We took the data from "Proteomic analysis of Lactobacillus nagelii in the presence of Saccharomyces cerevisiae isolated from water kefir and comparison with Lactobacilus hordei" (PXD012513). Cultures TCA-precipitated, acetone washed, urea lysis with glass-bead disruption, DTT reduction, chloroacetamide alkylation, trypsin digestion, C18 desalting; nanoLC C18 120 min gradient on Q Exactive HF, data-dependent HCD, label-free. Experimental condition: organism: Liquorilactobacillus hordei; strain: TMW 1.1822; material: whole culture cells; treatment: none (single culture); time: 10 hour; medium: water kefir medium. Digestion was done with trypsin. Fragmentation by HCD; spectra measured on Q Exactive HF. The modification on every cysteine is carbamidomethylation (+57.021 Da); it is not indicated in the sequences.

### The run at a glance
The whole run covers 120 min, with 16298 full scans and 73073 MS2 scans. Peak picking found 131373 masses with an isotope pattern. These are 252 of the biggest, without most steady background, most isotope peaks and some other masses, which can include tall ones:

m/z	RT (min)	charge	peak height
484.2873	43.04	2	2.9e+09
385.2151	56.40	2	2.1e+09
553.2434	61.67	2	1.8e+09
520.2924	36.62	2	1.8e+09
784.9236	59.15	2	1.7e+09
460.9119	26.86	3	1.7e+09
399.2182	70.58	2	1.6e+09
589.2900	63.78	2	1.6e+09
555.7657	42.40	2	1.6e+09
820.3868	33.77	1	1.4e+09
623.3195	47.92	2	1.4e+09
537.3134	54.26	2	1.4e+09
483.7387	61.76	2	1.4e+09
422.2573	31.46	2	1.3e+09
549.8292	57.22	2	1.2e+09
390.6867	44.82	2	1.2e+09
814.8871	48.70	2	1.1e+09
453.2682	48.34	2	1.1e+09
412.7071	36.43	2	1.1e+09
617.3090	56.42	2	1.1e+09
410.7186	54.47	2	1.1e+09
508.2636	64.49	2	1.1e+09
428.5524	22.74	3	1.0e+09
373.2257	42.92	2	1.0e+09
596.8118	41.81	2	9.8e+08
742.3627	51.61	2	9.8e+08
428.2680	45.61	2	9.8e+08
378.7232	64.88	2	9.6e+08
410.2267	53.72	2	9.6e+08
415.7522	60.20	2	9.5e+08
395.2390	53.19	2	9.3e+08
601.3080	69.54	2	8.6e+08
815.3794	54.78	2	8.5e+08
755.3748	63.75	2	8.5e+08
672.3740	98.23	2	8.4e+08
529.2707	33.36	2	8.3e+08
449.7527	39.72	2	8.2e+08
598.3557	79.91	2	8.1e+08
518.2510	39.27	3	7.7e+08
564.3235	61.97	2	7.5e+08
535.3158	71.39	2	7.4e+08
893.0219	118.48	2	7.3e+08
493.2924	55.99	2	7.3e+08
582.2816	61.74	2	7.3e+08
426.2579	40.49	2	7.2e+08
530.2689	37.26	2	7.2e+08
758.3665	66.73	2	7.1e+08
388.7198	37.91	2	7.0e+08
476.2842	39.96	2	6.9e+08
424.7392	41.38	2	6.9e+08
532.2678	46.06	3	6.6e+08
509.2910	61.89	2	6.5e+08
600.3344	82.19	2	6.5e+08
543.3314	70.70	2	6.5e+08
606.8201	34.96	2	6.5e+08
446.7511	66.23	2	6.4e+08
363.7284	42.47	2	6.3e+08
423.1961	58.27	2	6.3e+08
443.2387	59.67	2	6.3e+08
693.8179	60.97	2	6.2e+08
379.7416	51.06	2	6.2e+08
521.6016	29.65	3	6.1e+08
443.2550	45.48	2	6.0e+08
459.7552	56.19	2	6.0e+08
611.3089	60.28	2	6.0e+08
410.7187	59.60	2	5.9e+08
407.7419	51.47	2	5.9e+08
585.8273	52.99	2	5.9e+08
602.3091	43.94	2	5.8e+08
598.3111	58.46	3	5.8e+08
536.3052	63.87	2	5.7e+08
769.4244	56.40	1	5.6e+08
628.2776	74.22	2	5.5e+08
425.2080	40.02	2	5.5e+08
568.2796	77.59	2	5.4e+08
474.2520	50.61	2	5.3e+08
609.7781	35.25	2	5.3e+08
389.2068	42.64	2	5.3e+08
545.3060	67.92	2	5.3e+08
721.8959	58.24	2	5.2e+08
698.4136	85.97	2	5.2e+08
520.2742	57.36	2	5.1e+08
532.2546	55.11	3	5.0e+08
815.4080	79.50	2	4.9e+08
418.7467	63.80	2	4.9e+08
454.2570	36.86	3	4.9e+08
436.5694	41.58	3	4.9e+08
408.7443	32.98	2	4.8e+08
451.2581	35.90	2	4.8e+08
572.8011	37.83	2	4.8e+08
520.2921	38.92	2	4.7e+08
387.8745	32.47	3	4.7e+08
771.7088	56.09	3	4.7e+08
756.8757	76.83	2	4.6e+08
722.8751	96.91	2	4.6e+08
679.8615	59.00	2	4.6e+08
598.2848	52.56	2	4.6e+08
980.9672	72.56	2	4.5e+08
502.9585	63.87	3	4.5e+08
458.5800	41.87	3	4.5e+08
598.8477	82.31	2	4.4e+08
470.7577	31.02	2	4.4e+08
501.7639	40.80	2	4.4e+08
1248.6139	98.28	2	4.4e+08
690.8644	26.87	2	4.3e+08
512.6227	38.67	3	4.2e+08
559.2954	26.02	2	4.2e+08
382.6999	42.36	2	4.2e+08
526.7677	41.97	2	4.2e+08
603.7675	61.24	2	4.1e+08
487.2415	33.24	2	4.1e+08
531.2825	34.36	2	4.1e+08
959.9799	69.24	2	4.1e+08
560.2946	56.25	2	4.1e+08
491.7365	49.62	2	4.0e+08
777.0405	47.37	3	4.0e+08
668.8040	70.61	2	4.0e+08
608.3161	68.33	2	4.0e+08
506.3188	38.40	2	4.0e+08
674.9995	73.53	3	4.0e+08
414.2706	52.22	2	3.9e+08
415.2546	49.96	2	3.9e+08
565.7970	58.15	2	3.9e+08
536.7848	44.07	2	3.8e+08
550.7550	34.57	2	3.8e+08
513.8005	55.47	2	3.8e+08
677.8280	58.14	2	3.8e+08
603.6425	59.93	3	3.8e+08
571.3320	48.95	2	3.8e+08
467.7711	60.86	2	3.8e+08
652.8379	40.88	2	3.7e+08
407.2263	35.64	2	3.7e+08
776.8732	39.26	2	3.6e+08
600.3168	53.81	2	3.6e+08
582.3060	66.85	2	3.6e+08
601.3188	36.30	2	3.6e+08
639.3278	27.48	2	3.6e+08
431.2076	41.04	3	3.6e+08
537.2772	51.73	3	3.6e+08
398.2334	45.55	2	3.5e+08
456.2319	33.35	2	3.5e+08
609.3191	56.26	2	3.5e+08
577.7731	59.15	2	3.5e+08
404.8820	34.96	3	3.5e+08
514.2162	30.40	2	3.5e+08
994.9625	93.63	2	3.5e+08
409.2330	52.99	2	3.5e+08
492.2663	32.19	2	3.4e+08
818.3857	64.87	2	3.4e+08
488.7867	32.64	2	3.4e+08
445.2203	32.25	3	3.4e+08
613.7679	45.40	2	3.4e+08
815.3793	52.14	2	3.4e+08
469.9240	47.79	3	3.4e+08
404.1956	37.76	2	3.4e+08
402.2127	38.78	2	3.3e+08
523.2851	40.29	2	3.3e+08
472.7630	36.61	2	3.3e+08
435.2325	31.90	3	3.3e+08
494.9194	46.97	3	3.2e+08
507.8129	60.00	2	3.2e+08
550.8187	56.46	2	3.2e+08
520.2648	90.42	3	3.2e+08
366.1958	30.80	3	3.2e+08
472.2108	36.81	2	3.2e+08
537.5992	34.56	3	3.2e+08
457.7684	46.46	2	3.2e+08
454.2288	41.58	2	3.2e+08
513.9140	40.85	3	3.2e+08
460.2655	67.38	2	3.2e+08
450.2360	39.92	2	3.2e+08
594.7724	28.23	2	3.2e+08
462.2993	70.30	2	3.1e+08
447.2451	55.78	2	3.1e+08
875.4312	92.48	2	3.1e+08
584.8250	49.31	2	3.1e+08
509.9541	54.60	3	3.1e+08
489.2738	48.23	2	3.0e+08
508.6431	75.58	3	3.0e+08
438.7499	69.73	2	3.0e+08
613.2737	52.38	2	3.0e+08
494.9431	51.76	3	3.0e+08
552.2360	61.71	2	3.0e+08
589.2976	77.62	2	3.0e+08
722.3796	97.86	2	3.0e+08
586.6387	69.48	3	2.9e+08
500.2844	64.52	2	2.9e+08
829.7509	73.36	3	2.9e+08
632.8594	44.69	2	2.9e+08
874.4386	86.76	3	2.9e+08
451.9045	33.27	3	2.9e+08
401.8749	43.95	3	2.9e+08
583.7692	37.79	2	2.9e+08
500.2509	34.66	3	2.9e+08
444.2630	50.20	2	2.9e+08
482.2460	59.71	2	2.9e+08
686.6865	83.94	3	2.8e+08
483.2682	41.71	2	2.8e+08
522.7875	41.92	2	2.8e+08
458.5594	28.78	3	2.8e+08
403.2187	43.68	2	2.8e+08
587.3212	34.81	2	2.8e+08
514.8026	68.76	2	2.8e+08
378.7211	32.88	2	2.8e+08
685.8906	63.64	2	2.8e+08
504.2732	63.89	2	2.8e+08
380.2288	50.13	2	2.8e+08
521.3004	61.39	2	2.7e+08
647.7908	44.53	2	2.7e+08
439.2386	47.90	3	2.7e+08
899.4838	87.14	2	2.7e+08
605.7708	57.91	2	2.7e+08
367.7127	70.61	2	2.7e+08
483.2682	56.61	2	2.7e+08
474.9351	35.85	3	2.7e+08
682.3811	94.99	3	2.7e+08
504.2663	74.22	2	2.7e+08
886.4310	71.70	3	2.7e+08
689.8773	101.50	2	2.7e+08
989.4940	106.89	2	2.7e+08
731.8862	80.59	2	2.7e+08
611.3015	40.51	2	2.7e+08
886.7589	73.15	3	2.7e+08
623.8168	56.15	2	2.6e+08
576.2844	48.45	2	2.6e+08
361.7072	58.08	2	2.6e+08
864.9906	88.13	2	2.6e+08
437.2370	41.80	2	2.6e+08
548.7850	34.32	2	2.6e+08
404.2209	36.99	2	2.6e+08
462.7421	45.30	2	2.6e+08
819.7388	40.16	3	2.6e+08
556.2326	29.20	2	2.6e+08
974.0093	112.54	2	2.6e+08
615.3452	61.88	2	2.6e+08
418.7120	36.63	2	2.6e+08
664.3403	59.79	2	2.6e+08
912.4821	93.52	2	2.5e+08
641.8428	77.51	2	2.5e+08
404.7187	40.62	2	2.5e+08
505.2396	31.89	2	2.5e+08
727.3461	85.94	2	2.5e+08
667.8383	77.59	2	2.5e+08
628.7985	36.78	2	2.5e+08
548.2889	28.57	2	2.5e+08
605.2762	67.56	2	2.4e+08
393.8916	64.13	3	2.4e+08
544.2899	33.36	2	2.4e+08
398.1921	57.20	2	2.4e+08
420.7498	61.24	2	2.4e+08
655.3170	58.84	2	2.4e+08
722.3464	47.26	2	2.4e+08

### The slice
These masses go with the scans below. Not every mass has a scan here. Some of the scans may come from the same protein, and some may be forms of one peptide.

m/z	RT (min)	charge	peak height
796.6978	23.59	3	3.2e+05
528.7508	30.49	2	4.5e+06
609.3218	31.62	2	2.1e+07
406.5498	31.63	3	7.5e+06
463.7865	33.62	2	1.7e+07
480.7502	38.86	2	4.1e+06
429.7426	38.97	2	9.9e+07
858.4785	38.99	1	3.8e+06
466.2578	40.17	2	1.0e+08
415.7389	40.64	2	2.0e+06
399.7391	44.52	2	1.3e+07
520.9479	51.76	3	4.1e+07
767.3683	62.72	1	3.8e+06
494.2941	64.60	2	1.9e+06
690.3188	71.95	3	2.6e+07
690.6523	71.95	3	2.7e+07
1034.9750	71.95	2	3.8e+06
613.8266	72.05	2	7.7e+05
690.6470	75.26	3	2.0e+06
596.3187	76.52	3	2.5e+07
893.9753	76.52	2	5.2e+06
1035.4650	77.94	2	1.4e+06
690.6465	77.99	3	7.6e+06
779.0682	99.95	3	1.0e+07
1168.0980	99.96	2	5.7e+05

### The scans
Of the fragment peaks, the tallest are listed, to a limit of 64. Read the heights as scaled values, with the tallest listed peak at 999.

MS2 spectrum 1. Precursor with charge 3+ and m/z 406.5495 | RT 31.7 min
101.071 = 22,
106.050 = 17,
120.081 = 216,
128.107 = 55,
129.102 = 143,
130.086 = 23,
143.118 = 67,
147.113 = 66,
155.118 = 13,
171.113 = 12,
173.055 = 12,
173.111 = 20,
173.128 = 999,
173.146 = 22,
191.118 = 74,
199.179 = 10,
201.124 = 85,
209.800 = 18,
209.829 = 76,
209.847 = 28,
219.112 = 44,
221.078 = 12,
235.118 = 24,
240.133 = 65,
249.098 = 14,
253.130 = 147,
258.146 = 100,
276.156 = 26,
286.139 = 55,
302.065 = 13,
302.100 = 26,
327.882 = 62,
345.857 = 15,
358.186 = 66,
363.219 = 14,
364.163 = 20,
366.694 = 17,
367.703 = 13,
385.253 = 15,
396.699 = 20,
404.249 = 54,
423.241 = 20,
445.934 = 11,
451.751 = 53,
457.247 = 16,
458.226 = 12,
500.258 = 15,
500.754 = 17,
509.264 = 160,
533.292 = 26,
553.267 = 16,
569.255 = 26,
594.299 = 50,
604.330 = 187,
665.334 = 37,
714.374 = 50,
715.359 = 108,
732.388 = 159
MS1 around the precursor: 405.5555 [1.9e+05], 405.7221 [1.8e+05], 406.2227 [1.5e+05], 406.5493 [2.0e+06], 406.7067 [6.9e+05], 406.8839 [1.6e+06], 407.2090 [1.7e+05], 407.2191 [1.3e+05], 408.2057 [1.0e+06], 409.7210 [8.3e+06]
Hits:
#1 SIDGIQAEKEK (99%)
Source protein: Ribosome-recycling factor (frr, A0A3Q8CXN1, Liquorilactobacillus hordei)
Ions assigned:
  173.13 a2
  604.33 y5
  509.26 y9(2+)
  732.39 y6
  129.10 y1-H2O
  715.36 y6-NH3
  258.15 y2-H2O
  201.12 b2
  143.12 GI-CO internal
  358.19 y6-NH3(2+)
  147.11 y1
  286.14 IDG internal
  404.25 y3
  451.75 y8(2+)
  714.37 y6-H2O
  533.29 y4
  276.16 y2
  130.09 y1-NH3
  101.07 Q immonium
  423.24 y7(2+)
  500.75 y9-NH3(2+)
  366.69 y6(2+)
  500.26 y9-H2O(2+)
  171.11 GI internal
  458.23 AEKE internal
  173.06 DG internal

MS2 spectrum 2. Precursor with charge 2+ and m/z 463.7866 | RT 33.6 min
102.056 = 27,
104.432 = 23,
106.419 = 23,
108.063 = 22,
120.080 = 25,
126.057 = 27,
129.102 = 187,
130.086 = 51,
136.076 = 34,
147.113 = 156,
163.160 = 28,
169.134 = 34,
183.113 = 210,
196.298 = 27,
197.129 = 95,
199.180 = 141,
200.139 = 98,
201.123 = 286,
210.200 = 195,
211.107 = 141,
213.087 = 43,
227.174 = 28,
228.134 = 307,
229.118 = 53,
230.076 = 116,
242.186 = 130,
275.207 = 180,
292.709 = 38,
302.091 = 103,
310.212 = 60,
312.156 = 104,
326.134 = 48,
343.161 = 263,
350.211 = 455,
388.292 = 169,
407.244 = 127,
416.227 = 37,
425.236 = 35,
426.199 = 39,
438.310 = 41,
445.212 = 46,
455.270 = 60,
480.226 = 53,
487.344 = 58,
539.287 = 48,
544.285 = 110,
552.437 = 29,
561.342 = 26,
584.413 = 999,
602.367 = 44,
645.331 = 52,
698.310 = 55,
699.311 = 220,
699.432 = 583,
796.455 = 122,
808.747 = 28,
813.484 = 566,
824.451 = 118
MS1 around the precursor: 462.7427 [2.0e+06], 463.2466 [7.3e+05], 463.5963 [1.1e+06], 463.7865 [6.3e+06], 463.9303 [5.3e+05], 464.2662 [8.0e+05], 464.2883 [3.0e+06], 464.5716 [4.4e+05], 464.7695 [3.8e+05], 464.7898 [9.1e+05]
Hits:
#1 INDPVLKK (99%)
Source protein: Ribosome-recycling factor (frr, A0A3Q8CXN1, Liquorilactobacillus hordei)
Ions assigned:
  584.41 y5
  813.48 y7
  228.13 b2
  343.16 b3
  129.10 y1-H2O
  275.21 y2
  388.29 y3
  147.11 y1
  211.11 b2-NH3
  242.19 LK internal
  407.24 y7(2+)
  796.46 y7-NH3
  230.08 ND internal
  312.16 DPV internal
  200.14 a2
  197.13 PV internal
  455.27 precursor-NH3(2+)
  310.21 PVL internal
  130.09 y1-NH3
  326.13 b3-NH3
  539.29 b5
  213.09 DP internal
  438.31 PVLK internal
  426.20 NDPV internal
  292.71 y5(2+)
  425.24 DPVL internal
  169.13 PV-CO internal

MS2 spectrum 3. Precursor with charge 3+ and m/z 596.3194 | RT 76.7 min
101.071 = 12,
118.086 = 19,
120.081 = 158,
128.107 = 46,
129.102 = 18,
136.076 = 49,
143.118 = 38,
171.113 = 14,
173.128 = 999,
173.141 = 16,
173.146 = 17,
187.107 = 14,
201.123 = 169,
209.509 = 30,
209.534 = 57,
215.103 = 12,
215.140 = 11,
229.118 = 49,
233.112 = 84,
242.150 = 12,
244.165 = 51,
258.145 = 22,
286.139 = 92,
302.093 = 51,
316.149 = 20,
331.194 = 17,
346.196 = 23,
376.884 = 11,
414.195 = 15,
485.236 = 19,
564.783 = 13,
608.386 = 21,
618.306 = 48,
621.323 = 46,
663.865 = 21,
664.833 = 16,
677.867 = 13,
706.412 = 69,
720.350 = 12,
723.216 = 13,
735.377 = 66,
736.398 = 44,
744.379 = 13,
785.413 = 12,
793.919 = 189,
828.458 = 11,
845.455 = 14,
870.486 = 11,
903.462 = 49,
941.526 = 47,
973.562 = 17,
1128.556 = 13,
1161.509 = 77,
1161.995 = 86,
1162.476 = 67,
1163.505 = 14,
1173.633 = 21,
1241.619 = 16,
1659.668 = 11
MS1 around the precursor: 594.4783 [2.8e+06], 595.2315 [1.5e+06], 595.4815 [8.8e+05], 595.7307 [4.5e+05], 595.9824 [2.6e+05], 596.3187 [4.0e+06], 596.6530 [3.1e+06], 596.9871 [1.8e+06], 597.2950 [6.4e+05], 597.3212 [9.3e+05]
Compared with scan 1, this peptide measures about 569.31 Da heavier. The peaks in common include that scan's b2. Shifted by that mass, divided by the ion's charge: scan 1's y2 to 845.46 (y7 here), y3 to 973.56 (y8 here), y5 to 1173.63 (y10 here), y8(2+) to 736.40 (y13(2+) here), y9(2+) to 793.92 (y14(2+) here).
Hits:
#1 SIDGIQAEKEKEILDV (99%)
Source protein: Ribosome-recycling factor (frr, A0A3Q8CXN1, Liquorilactobacillus hordei)
Ions assigned:
  173.13 a2
  793.92 y14(2+)
  201.12 b2
  286.14 IDG internal
  233.11 y2
  229.12 ID internal
  736.40 y13(2+)
  143.12 GI-CO internal
  346.20 y3
  258.15 EK internal
  1173.63 y10
  316.15 b3
  118.09 y1
  973.56 y8
  664.83 b12(2+)
  414.20 DGIQ internal
  171.11 GI internal
  845.46 y7
  785.41 y14-NH3(2+)
  215.10 y2-H2O
  101.07 Q immonium
  242.15 IQ internal

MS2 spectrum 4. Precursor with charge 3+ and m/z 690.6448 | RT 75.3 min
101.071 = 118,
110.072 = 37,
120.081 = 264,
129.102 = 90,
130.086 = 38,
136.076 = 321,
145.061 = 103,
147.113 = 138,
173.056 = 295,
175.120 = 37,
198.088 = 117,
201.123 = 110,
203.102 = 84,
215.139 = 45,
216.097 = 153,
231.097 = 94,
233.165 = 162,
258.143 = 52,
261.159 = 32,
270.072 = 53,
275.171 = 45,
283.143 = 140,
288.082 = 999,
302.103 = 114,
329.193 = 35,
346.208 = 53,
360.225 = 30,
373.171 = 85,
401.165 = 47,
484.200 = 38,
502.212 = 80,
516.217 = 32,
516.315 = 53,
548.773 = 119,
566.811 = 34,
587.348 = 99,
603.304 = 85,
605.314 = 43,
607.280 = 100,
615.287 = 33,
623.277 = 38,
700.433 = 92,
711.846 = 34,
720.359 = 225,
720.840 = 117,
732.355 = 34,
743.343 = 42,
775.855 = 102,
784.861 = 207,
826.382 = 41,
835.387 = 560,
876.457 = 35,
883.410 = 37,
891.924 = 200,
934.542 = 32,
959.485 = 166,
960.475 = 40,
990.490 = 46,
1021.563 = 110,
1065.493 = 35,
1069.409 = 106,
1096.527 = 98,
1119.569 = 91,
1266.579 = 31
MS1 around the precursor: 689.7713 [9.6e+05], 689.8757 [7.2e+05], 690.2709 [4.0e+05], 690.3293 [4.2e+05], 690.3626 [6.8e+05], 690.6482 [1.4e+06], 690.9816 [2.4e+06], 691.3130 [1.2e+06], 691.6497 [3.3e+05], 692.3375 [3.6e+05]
Hits:
#1 N[Deamidated]GDLTEDDLHNLEEQAQK (98%)
Source protein: Ribosome-recycling factor (frr, A0A3Q8CXN1, Liquorilactobacillus hordei)
Ions assigned:
  288.08 b3
  835.39 y14(2+)
  173.06 b2
  784.86 y13(2+)
  891.92 y15(2+)
  959.49 y8
  147.11 y1
  548.77 y9(2+)
  101.07 Q immonium
  145.06 a2
  775.86 y13-H2O(2+)
  1096.53 y9
  231.10 TE internal
  129.10 y1-H2O
  603.30 y5
  373.17 a4
  203.10 TE-CO internal
  502.21 b5
  346.21 y3
  270.07 b3-H2O
  258.14 y2-NH3
  401.17 b4
  215.14 LT internal
  275.17 y2
  605.31 y10(2+)
  826.38 y14-H2O(2+)
  484.20 b5-H2O
  130.09 y1-NH3
  110.07 H immonium
  883.41 y15-NH3(2+)
  732.36 y6

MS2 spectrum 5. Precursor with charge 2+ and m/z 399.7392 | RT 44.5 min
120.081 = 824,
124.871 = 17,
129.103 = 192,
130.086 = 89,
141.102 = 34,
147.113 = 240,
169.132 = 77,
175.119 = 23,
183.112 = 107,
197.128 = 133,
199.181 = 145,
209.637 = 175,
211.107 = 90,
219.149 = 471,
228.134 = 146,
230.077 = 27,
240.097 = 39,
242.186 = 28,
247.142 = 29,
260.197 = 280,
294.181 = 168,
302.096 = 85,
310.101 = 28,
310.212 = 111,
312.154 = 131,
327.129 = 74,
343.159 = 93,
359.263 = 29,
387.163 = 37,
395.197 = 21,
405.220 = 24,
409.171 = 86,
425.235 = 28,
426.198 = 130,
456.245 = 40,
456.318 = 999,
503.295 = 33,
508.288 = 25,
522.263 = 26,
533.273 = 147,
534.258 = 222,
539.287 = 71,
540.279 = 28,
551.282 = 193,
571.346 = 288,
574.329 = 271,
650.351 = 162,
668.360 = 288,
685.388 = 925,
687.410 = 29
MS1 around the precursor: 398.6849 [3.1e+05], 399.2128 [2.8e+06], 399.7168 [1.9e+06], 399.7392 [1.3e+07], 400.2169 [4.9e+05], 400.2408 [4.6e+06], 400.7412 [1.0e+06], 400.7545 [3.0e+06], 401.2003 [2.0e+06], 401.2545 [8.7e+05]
Against scan 2, this peptide measures about 128.09 Da lighter. The peaks in common include that scan's b2, b3, b5 and y1. Moved by the same mass: scan 2's y3 to 260.20 (y2 here), y5 to 456.32 (y4 here), y7 to 685.39 (y6 here).
Hits:
#1 INDPVLK (99%)
Source protein: Ribosome-recycling factor (frr, A0A3Q8CXN1, Liquorilactobacillus hordei)
Ions assigned:
  456.32 y4
  685.39 y6
  571.35 y5
  668.36 y6-NH3
  260.20 y2
  147.11 y1
  129.10 y1-H2O
  228.13 b2
  197.13 PV internal
  312.15 DPV internal
  426.20 NDPV internal
  310.21 PVL internal
  343.16 b3
  211.11 b2-NH3
  130.09 y1-NH3
  169.13 PV-CO internal
  327.13 NDP internal
  539.29 b5
  359.26 y3
  242.19 y2-H2O
  230.08 ND internal

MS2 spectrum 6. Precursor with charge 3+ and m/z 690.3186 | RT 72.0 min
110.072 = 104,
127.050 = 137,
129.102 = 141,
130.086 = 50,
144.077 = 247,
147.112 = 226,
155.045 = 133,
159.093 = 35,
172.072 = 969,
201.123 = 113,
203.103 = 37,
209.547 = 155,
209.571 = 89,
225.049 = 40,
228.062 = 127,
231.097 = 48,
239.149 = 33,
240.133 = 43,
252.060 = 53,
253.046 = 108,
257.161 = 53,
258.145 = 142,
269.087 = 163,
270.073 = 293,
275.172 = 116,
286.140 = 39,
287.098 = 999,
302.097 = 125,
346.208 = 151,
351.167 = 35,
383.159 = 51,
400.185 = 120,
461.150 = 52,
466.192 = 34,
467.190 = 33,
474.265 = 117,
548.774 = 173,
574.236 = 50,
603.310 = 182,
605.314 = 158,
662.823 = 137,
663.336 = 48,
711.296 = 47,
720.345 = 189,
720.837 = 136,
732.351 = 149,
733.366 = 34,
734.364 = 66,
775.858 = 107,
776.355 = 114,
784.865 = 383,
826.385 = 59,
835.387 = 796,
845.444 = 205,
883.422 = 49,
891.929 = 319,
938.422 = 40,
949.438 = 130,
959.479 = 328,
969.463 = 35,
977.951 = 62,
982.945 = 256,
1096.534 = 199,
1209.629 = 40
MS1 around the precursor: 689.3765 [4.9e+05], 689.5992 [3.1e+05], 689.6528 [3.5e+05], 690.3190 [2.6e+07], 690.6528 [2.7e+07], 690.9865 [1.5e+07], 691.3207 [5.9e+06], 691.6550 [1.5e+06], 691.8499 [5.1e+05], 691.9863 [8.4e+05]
Relative to scan 4, this peptide measures about 0.98 Da lighter. The peaks in common include that scan's y6, y8, y9, y9(2+), y10(2+), y13(2+), y14(2+) and y15(2+). Shifted by that mass: that scan's b2 to 172.07, b3 to 287.10, b4 to 400.19.
Hits:
#1 NGDLTEDDLHNLEEQAQK (99%)
Source protein: Ribosome-recycling factor (frr, A0A3Q8CXN1, Liquorilactobacillus hordei)
Ions assigned:
  287.10 b3
  172.07 b2
  835.39 y14(2+)
  784.87 y13(2+)
  959.48 y8
  891.93 y15(2+)
  270.07 b3-NH3
  144.08 a2
  147.11 y1
  845.44 y7
  1096.53 y9
  720.35 y12(2+)
  603.31 y5
  548.77 y9(2+)
  269.09 b3-H2O
  605.31 y10(2+)
  346.21 y3
  732.35 y6
  258.15 y2-NH3
  129.10 y1-H2O
  662.82 y11(2+)
  155.05 b2-NH3
  949.44 y16(2+)
  400.19 b4
  474.27 y4
  275.17 y2
  776.36 y13-NH3(2+)
  775.86 y13-H2O(2+)
  110.07 H immonium
  977.95 y17(2+)
  826.39 y14-H2O(2+)
  257.16 y2-H2O
  461.15 TEDD internal
  383.16 b4-NH3
  130.09 y1-NH3
  883.42 y15-NH3(2+)
  231.10 TE internal
  1209.63 y10
  286.14 GDL internal
  203.10 TE-CO internal

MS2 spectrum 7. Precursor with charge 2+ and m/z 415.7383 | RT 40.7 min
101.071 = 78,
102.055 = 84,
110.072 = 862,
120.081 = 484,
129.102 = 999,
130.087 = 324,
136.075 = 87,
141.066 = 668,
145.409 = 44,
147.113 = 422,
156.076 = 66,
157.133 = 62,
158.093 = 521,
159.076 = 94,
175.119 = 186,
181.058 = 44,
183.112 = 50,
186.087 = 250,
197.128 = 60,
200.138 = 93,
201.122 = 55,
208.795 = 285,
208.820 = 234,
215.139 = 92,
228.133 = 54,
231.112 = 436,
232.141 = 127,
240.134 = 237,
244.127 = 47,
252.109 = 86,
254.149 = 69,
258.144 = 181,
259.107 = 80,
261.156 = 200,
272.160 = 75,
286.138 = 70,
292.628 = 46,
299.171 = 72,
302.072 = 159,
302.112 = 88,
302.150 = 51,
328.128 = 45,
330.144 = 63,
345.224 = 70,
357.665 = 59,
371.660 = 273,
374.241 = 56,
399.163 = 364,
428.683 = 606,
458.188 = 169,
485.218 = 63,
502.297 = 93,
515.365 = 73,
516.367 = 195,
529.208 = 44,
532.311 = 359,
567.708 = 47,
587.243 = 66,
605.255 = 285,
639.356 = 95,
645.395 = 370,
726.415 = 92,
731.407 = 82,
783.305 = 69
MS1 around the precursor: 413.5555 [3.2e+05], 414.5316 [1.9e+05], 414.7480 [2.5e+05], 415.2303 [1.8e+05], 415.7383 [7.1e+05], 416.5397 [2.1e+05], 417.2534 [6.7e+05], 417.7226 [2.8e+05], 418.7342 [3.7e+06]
Hits:
#1 NALSAINK (75%)
Source protein: Thiol reductant ABC exporter subunit CydD (BSQ49_11265, A0A3S6QRL0, Liquorilactobacillus hordei), if the peptide is right
Ions assigned:
  129.10 y1-H2O
  158.09 a2
  147.11 y1
  645.40 y6
  532.31 y5
  130.09 y1-NH3
  186.09 b2
  261.16 y2
  258.14 y5-NH3(2+)
  272.16 ALS internal
  299.17 b3
  254.15 ALS-H2O internal
  374.24 y3
  244.13 y2-NH3

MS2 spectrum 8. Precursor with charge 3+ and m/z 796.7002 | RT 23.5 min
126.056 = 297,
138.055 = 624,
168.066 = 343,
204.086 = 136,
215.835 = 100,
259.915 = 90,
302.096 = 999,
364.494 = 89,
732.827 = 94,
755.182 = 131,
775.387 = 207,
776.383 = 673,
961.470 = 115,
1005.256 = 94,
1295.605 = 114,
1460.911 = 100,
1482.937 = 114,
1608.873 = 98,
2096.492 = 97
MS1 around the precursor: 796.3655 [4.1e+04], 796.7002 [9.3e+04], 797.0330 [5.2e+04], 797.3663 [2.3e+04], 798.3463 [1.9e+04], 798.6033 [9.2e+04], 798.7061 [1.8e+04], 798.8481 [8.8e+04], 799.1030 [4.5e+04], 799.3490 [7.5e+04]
Hits: unknown

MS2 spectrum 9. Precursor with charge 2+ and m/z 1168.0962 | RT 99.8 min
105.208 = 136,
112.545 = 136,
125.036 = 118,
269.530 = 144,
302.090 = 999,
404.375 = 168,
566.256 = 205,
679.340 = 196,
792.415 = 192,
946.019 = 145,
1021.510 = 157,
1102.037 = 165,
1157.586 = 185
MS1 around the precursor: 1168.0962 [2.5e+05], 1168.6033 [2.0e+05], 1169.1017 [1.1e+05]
Hits:
#1 DIEHAILASDLGISPANDGSAIR (60%)
Source protein: Ribosome-recycling factor (frr, A0A3Q8CXN1, Liquorilactobacillus hordei), if the peptide is right
Ions assigned:
  566.26 b5
  679.34 b6
  792.42 b7
  1157.59 y12

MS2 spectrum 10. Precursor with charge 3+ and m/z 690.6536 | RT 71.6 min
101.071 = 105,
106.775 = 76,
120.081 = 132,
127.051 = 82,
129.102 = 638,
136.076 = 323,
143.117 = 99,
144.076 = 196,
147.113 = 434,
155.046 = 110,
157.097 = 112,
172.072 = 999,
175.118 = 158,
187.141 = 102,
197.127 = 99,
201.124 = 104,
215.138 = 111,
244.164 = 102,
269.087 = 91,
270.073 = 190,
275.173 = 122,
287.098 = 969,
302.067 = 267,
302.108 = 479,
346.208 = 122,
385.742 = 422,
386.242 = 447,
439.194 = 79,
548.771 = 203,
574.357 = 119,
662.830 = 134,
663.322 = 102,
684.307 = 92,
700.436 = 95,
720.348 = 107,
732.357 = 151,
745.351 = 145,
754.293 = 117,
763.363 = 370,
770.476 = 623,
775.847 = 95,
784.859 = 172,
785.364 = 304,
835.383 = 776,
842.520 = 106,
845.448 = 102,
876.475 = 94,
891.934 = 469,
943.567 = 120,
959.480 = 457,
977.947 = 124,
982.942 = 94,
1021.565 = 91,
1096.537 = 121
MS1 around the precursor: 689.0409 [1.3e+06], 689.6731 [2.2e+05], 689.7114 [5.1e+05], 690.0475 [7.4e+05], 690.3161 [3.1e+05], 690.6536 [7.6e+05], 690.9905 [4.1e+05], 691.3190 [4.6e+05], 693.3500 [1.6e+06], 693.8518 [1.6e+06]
Hits:
#1 NGDLTEDDLHNLEEQAQK isolated at M+1 (99%)
Source protein: Ribosome-recycling factor (frr, A0A3Q8CXN1, Liquorilactobacillus hordei)
Ions assigned:
  172.07 b2
  287.10 b3
  835.38 y14(2+)
  129.10 y1-H2O
  891.93 y15(2+)
  959.48 y8
  147.11 y1
  785.36 y13(2+) M+1
  548.77 y9(2+)
  144.08 a2
  270.07 b3-NH3
  784.86 y13(2+)
  732.36 y6
  662.83 y11(2+)
  977.95 y17(2+)
  275.17 y2
  346.21 y3
  1096.54 y9
  215.14 LT internal
  155.05 b2-NH3
  720.35 y12(2+)
  101.07 Q immonium
  845.45 y7
  197.13 LT-H2O internal
  775.85 y13-H2O(2+)
  684.31 precursor-H2O(3+)
  269.09 b3-H2O

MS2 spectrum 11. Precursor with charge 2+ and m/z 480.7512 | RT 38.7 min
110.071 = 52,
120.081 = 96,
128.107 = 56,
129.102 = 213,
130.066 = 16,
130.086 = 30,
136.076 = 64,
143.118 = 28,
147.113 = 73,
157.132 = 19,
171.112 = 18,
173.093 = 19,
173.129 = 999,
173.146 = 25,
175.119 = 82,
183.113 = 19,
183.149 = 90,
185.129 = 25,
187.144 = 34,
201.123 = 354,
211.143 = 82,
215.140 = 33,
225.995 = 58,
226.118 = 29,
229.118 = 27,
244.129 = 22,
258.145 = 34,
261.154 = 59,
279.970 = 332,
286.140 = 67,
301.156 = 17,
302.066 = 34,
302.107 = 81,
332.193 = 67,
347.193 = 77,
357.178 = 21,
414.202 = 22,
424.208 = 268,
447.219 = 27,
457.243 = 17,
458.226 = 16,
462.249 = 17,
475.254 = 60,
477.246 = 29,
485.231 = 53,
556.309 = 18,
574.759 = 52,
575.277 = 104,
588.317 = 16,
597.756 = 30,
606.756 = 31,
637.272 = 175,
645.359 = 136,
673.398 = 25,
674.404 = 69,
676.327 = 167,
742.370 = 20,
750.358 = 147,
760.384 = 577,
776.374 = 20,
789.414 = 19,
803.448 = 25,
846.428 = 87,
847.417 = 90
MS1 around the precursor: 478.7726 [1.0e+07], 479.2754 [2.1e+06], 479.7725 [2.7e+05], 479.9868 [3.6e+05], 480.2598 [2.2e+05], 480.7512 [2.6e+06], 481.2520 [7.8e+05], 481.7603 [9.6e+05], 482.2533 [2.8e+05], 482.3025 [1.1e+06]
Relative to scan 1, this peptide measures about 257.14 Da lighter. Shared peaks include scan 1's b2 and y1. Shifted by that mass: that scan's y5 to 347.19 (y3 here), y6 to 475.25 (y4 here).
Hits:
#1 SIDGIQAEK (85%)
Source protein: Ribosome-recycling factor (frr, A0A3Q8CXN1, Liquorilactobacillus hordei)
Ions assigned:
  173.13 a2
  760.38 y7
  201.12 b2
  129.10 y1-H2O
  645.36 y6
  347.19 y3
  147.11 y1
  286.14 IDG internal
  475.25 y4
  258.15 y2-H2O
  130.09 y1-NH3
  143.12 GI-CO internal
  229.12 ID internal
  414.20 DGIQ internal
  742.37 y7-H2O
  183.11 b2-H2O
  171.11 GI internal
  457.24 y4-H2O
  458.23 y4-NH3

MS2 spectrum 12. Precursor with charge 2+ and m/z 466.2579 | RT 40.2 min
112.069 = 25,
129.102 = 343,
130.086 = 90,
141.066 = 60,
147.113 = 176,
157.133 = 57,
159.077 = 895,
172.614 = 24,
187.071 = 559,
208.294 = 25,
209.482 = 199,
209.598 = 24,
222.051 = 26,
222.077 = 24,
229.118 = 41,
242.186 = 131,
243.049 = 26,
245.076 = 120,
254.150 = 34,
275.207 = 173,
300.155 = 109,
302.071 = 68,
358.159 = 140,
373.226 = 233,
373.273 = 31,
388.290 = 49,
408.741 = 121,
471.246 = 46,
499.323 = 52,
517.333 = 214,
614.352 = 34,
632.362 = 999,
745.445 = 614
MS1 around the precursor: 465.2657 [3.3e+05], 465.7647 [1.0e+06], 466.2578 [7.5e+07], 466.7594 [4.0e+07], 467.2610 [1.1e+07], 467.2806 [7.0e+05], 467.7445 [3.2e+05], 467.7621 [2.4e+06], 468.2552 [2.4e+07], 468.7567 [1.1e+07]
Hits:
#1 DAIDELKK (99%)
Source protein: Ribosome-recycling factor (frr, A0A3Q8CXN1, Liquorilactobacillus hordei)
Ions assigned:
  632.36 y5
  159.08 a2
  745.45 y6
  187.07 b2
  129.10 y1-H2O
  373.23 y6(2+)
  517.33 y4
  147.11 y1
  275.21 y2
  358.16 IDE internal
  242.19 LK internal
  408.74 y7(2+)
  245.08 DE internal
  300.16 b3
  130.09 y1-NH3
  499.32 y4-H2O
  388.29 y3
  471.25 IDEL internal
  229.12 ID internal
  614.35 y5-H2O

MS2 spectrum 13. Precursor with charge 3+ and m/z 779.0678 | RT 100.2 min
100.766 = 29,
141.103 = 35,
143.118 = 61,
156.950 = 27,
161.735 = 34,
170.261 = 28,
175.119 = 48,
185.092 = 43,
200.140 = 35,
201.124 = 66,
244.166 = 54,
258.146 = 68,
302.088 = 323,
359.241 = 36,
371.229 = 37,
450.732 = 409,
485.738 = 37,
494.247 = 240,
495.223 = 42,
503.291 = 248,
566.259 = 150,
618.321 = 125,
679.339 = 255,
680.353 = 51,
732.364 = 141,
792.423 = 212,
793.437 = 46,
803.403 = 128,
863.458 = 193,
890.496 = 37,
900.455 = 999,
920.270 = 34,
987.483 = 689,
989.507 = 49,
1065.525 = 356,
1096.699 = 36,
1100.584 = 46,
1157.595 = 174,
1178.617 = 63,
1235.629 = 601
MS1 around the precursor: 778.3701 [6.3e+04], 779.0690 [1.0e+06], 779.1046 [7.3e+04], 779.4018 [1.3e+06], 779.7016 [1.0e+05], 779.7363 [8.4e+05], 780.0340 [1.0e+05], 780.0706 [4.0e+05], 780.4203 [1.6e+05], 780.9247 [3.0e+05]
Hits:
#1 DIEHAILASDLGISPANDGSAIR (99%)
Source protein: Ribosome-recycling factor (frr, A0A3Q8CXN1, Liquorilactobacillus hordei)
Ions assigned:
  900.46 y9
  987.48 y10
  1235.63 b12
  450.73 y9(2+)
  1065.53 b10
  679.34 b6
  503.29 y5
  494.25 y10(2+)
  792.42 b7
  863.46 b8
  1157.60 y12
  566.26 b5
  732.36 y7
  803.40 y8
  618.32 y6
  258.15 GIS internal
  201.12 a2
  1178.62 b11
  175.12 y1
  1100.58 y11
  185.09 SP internal
  495.22 b4
  371.23 LGIS internal
  485.74 y10-NH3(2+)
  359.24 y3

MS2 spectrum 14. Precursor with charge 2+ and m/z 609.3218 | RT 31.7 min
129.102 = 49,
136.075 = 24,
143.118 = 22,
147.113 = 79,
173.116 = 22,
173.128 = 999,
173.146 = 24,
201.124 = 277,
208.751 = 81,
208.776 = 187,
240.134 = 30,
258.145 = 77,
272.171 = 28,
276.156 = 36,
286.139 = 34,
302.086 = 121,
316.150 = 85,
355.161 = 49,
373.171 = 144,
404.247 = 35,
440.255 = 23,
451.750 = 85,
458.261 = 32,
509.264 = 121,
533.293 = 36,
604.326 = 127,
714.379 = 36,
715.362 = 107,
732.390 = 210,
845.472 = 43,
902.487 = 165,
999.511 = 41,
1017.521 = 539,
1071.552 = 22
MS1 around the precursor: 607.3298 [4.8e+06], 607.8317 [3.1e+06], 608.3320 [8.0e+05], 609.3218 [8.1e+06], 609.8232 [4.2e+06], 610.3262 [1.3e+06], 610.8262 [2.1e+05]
The same neutral mass as scan 1, in a different charge state and at about the same time. The peaks in common include scan 1's y1, y2, y3, y4, y5, y6, y8(2+) and y9(2+).
Hits:
#1 SIDGIQAEKEK (99%)
Source protein: Ribosome-recycling factor (frr, A0A3Q8CXN1, Liquorilactobacillus hordei)
Ions assigned:
  173.13 a2
  1017.52 y9
  201.12 b2
  732.39 y6
  902.49 y8
  373.17 b4
  604.33 y5
  509.26 y9(2+)
  715.36 y6-NH3
  451.75 y8(2+)
  316.15 b3
  147.11 y1
  258.15 y2-H2O
  355.16 b4-H2O
  129.10 y1-H2O
  845.47 y7
  999.51 y9-H2O
  276.16 y2
  714.38 y6-H2O
  533.29 y4
  404.25 y3
  286.14 IDG internal

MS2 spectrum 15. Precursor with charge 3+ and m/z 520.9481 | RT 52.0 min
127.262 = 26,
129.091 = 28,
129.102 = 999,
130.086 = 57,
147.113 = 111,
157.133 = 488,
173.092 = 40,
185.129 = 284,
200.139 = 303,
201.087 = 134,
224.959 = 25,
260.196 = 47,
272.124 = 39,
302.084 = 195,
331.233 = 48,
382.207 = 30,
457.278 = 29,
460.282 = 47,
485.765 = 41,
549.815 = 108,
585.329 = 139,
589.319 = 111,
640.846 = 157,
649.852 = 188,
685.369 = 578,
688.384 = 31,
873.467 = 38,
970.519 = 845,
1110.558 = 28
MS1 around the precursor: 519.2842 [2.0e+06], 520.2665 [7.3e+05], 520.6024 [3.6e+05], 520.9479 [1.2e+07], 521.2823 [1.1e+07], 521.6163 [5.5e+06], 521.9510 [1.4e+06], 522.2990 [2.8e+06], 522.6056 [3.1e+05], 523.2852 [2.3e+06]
Hits: no reliable match

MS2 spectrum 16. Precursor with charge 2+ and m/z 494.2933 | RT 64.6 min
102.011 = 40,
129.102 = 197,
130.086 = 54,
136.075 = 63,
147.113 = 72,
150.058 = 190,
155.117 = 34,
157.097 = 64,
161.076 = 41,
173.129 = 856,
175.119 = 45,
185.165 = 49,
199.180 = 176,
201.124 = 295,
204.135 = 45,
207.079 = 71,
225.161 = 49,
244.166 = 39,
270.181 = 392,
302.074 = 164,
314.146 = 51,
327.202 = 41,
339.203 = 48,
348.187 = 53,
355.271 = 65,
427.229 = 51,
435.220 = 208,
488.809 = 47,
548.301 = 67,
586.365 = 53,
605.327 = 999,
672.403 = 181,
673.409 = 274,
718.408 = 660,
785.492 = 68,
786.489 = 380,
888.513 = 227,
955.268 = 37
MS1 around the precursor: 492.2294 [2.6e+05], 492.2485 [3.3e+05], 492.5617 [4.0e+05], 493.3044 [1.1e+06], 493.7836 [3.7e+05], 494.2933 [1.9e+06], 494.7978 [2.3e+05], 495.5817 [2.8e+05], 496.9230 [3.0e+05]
Hits:
#1 VGIIGLSGSGK (99%)
Source protein: Thiol reductant ABC exporter subunit CydD (BSQ49_11265, A0A3S6QRL0, Liquorilactobacillus hordei)
Ions assigned:
  605.33 y7
  173.13 LS-CO internal
  718.41 y8
  270.18 b3
  201.12 LS internal
  888.51 y10
  435.22 y5
  129.10 a2
  147.11 y1
  548.30 y6
  157.10 b2
  130.09 y1-NH3
  348.19 y4
  204.14 y2

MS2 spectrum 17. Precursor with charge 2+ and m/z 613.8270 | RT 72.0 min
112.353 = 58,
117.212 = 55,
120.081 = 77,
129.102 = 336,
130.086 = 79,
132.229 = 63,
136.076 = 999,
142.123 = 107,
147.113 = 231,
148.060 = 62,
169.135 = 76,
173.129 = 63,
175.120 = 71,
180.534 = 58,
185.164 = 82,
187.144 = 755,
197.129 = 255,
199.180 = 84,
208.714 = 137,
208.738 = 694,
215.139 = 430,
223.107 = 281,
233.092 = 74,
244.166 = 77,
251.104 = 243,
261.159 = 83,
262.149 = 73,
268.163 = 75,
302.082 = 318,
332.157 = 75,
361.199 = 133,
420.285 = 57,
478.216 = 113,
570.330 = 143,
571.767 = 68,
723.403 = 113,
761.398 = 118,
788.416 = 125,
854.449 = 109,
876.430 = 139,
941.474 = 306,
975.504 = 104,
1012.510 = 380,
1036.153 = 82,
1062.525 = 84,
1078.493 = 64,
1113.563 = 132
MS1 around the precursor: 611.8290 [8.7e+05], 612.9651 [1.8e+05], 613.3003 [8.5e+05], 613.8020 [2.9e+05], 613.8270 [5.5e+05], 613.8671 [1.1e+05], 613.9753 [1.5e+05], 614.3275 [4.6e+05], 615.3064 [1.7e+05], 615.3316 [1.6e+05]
Hits:
#1 ITASMINSYVK (98%)
Source protein: DUF1836 domain-containing protein (BSQ49_08530, A0A3Q8CA03, Liquorilactobacillus hordei)
Ions assigned:
  136.08 Y immonium
  187.14 a2
  215.14 b2
  1012.51 y9
  129.10 y1-H2O
  941.47 y8
  223.11 SY-CO internal
  197.13 b2-H2O
  251.10 SY internal
  147.11 y1
  1113.56 y10
  723.40 y6
  854.45 y7
  1062.53 b10-H2O
  130.09 y1-NH3
  268.16 b3-H2O
  233.09 SY-H2O internal

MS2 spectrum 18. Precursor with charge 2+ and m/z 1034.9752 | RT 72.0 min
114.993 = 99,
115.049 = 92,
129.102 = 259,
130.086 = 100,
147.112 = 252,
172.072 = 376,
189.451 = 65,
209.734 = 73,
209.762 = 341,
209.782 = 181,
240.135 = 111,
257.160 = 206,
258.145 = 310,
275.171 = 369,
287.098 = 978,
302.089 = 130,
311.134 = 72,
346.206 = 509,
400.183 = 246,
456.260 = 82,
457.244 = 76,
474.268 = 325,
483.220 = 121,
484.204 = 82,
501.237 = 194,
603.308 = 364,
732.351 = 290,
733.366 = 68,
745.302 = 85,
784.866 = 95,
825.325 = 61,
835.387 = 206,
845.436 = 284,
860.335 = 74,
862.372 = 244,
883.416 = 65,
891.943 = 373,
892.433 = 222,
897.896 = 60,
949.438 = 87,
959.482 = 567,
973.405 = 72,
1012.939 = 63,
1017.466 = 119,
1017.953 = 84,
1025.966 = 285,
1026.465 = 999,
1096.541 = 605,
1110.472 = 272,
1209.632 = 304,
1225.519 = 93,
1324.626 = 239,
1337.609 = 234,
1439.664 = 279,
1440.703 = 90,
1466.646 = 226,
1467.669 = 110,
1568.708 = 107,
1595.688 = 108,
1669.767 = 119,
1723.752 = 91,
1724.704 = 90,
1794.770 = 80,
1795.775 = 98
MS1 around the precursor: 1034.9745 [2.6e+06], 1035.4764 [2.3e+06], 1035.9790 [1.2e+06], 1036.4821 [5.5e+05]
Same neutral mass as scan 6, in a different charge state and at about the same time. Shared peaks include that scan's y7, y8, y9, y10, y13(2+), y14(2+), y15(2+) and y16(2+).
Hits:
#1 NGDLTEDDLHNLEEQAQK (98%)
Source protein: Ribosome-recycling factor (frr, A0A3Q8CXN1, Liquorilactobacillus hordei)
Ions assigned:
  1026.47 precursor-NH3(2+)
  287.10 b3
  1096.54 y9
  959.48 y8
  346.21 y3
  172.07 b2
  891.94 y15(2+)
  275.17 y2
  603.31 y5
  474.27 y4
  258.15 y2-NH3
  1209.63 y10
  732.35 y6
  1025.97 precursor-H2O(2+)
  845.44 y7
  1439.66 y12
  1110.47 b10
  129.10 y1-H2O
  147.11 y1
  400.18 b4
  862.37 b15(2+)
  1324.63 y11
  1337.61 b12
  1466.65 b13
  835.39 y14(2+)
  257.16 y2-H2O
  501.24 b5
  483.22 b5-H2O
  1669.77 y14
  1595.69 b14
  1568.71 y13
  130.09 y1-NH3
  1795.78 b16 M+1
  784.87 y13(2+)
  1723.75 b15
  949.44 y16(2+)
  745.30 b7
  484.20 b5-NH3
  456.26 y4-H2O
  1794.77 b16
  457.24 y4-NH3
  860.34 b8
  973.41 b9
  883.42 y15-NH3(2+)
  897.90 b16(2+)

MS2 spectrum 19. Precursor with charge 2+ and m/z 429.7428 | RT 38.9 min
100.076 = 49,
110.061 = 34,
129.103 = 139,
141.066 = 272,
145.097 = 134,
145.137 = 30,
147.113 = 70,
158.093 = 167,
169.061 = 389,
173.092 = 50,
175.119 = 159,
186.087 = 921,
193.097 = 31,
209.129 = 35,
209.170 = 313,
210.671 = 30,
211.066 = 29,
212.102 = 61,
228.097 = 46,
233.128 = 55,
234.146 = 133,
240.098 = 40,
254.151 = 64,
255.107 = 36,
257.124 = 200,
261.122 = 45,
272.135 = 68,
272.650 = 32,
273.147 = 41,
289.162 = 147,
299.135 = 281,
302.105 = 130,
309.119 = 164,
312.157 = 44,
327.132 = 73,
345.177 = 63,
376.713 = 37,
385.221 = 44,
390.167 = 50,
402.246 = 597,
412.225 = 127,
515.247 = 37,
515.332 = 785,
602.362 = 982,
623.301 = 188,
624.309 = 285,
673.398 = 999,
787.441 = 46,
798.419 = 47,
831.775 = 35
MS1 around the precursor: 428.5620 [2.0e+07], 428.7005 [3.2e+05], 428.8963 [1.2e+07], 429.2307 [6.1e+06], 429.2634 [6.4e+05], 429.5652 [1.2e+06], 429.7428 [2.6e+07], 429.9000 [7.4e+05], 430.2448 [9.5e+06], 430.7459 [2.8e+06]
Hits:
#1 ANASLLNR (99%)
Source protein: Ribosome-recycling factor (frr, A0A3Q8CXN1, Liquorilactobacillus hordei)
Ions assigned:
  673.40 y6
  602.36 y5
  186.09 b2
  515.33 y4
  402.25 y3
  169.06 b2-NH3
  257.12 b3
  158.09 a2
  175.12 y1
  289.16 y2
  327.13 b4-NH3
  272.14 y2-NH3
  787.44 y7
  385.22 y3-NH3
  240.10 b3-NH3

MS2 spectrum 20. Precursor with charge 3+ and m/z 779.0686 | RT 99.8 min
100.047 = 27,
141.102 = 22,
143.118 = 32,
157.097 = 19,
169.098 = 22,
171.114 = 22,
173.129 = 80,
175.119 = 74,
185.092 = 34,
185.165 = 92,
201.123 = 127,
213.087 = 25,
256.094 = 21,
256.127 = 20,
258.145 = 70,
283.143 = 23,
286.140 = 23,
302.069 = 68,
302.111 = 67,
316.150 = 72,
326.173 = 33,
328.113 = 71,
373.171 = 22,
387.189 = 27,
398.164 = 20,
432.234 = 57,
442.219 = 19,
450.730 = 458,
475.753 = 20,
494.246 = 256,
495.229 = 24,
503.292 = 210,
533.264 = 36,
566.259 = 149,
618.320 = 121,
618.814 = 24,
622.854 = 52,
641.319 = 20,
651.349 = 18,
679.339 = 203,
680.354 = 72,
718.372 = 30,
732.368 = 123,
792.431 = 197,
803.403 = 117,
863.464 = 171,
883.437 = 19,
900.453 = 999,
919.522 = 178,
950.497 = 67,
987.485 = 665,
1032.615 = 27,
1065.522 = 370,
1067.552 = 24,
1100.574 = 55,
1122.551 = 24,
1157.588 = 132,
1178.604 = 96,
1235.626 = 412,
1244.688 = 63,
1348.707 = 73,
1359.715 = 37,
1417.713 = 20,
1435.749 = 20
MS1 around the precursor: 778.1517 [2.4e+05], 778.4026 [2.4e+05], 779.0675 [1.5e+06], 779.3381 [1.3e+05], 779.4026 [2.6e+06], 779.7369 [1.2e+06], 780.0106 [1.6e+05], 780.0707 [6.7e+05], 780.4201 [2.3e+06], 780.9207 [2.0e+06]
Same precursor as scan 13 and at about the same time. The peaks in common include that scan's y7, y8, y9, y9(2+), y10, y10(2+), y11 and y12.
Hits:
#1 DIEHAILASDLGISPANDGSAIR (99%)
Source protein: Ribosome-recycling factor (frr, A0A3Q8CXN1, Liquorilactobacillus hordei)
Ions assigned:
  900.45 y9
  987.49 y10
  450.73 y9(2+)
  1235.63 b12
  1065.52 b10
  494.25 y10(2+)
  503.29 y5
  679.34 b6
  792.43 b7
  863.46 b8
  566.26 b5
  1157.59 y12
  201.12 a2
  732.37 y7
  618.32 y6
  803.40 y8
  1178.60 b11
  175.12 y1
  1348.71 b13
  316.15 SDL internal
  258.15 GIS internal
  950.50 b9
  432.23 b8(2+)
  1100.57 y11
  533.26 b10(2+)
  185.09 SP internal
  143.12 LG-CO internal
  718.37 b14(2+)
  387.19 LASD internal
  495.23 b4
  286.14 DLG internal
  141.10 PA-CO internal
  171.11 LG internal
  169.10 PA internal
  373.17 SDLG internal
  475.75 b9(2+)
  398.16 PAND internal
  1417.71 b14-H2O
  1435.75 b14
  883.44 y9-NH3
  157.10 SP-CO internal
  442.22 y9-NH3(2+)
  651.35 a6

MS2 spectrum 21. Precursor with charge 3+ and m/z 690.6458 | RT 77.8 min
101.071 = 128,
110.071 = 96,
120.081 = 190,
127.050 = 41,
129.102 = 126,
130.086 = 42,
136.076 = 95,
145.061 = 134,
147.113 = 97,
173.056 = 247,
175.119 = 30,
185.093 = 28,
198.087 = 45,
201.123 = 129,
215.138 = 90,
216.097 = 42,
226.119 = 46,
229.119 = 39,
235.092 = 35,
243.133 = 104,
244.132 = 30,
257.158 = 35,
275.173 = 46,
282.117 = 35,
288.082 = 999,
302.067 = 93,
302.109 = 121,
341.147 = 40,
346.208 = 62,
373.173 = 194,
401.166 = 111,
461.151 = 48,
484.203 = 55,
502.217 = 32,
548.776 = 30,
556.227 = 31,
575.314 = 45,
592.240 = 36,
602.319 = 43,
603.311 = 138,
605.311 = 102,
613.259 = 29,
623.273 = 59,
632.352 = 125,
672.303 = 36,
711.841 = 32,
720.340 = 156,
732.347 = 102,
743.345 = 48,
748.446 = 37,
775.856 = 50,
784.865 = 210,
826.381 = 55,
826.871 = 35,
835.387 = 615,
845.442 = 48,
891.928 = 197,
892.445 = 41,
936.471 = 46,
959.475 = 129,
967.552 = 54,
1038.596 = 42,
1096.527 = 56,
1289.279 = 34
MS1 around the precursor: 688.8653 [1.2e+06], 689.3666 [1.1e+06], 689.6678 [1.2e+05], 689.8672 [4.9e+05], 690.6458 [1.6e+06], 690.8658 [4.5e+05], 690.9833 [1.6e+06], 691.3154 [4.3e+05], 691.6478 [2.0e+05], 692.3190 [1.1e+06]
Same precursor as scan 4, but 3 min later. Shared peaks include scan 4's y6, y8, y9, y9(2+), y10(2+), y13(2+), y14(2+) and y15(2+).
Hits:
#1 N[Deamidated]GDLTEDDLHNLEEQAQK (98%)
Source protein: Ribosome-recycling factor (frr, A0A3Q8CXN1, Liquorilactobacillus hordei)
Ions assigned:
  288.08 b3
  835.39 y14(2+)
  173.06 b2
  784.87 y13(2+)
  891.93 y15(2+)
  373.17 a4
  720.34 y12(2+)
  603.31 y5
  145.06 a2
  201.12 DL-CO internal
  959.48 y8
  101.07 Q immonium
  129.10 y1-H2O
  401.17 b4
  243.13 LE internal
  605.31 y10(2+)
  732.35 y6
  147.11 y1
  110.07 H immonium
  215.14 LT internal
  346.21 y3
  1096.53 y9
  484.20 b5-H2O
  826.38 y14-H2O(2+)
  775.86 y13-H2O(2+)
  845.44 y7
  461.15 TEDD internal
  275.17 y2
  130.09 y1-NH3
  229.12 DL internal
  826.87 y14-NH3(2+)
  711.84 y12-NH3(2+)
  502.22 b5
  556.23 b10(2+)
  548.78 y9(2+)
  613.26 b11(2+)

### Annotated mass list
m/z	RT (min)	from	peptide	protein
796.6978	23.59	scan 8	unknown	-
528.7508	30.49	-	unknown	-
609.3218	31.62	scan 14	SIDGIQAEKEK	frr
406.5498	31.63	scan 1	SIDGIQAEKEK	frr
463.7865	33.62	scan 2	INDPVLKK	frr
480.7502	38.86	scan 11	SIDGIQAEK	frr
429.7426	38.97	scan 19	ANASLLNR	frr
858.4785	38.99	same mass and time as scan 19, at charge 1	ANASLLNR	frr
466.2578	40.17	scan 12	DAIDELKK	frr
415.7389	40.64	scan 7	NALSAINK (uncertain)	Thiol reductant ABC exporter subunit CydD (A0A3S6QRL0), if the peptide is right
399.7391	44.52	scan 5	INDPVLK	frr
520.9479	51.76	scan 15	unknown	-
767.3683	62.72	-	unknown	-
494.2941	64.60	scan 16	VGIIGLSGSGK	Thiol reductant ABC exporter subunit CydD (A0A3S6QRL0)
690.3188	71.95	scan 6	NGDLTEDDLHNLEEQAQK	frr
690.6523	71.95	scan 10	NGDLTEDDLHNLEEQAQK isolated at M+1	frr
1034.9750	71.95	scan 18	NGDLTEDDLHNLEEQAQK	frr
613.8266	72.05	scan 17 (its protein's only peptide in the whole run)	ITASMINSYVK	DUF1836 domain-containing protein (A0A3Q8CA03) (rests on one peptide)
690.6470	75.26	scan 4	N[Deamidated]GDLTEDDLHNLEEQAQK	frr
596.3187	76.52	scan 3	SIDGIQAEKEKEILDV	frr
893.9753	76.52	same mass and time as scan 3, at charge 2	SIDGIQAEKEKEILDV	frr
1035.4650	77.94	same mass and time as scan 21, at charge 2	N[Deamidated]GDLTEDDLHNLEEQAQK	frr
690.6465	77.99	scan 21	N[Deamidated]GDLTEDDLHNLEEQAQK	frr
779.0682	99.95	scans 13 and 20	DIEHAILASDLGISPANDGSAIR	frr
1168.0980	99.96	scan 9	DIEHAILASDLGISPANDGSAIR (uncertain)	frr, if the peptide is right

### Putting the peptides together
- Scans 1, 2, 3, 4, 5, 6, 10, 11, 12, 13, 14, 18, 19, 20 and 21: 9 peptides of Ribosome-recycling factor (frr, A0A3Q8CXN1, Liquorilactobacillus hordei). These scans cover residues 3-10, 34-41, 79-101, 136-143, 147-164 and 172-187 of its 187 residues. Scan 9 may belong here too.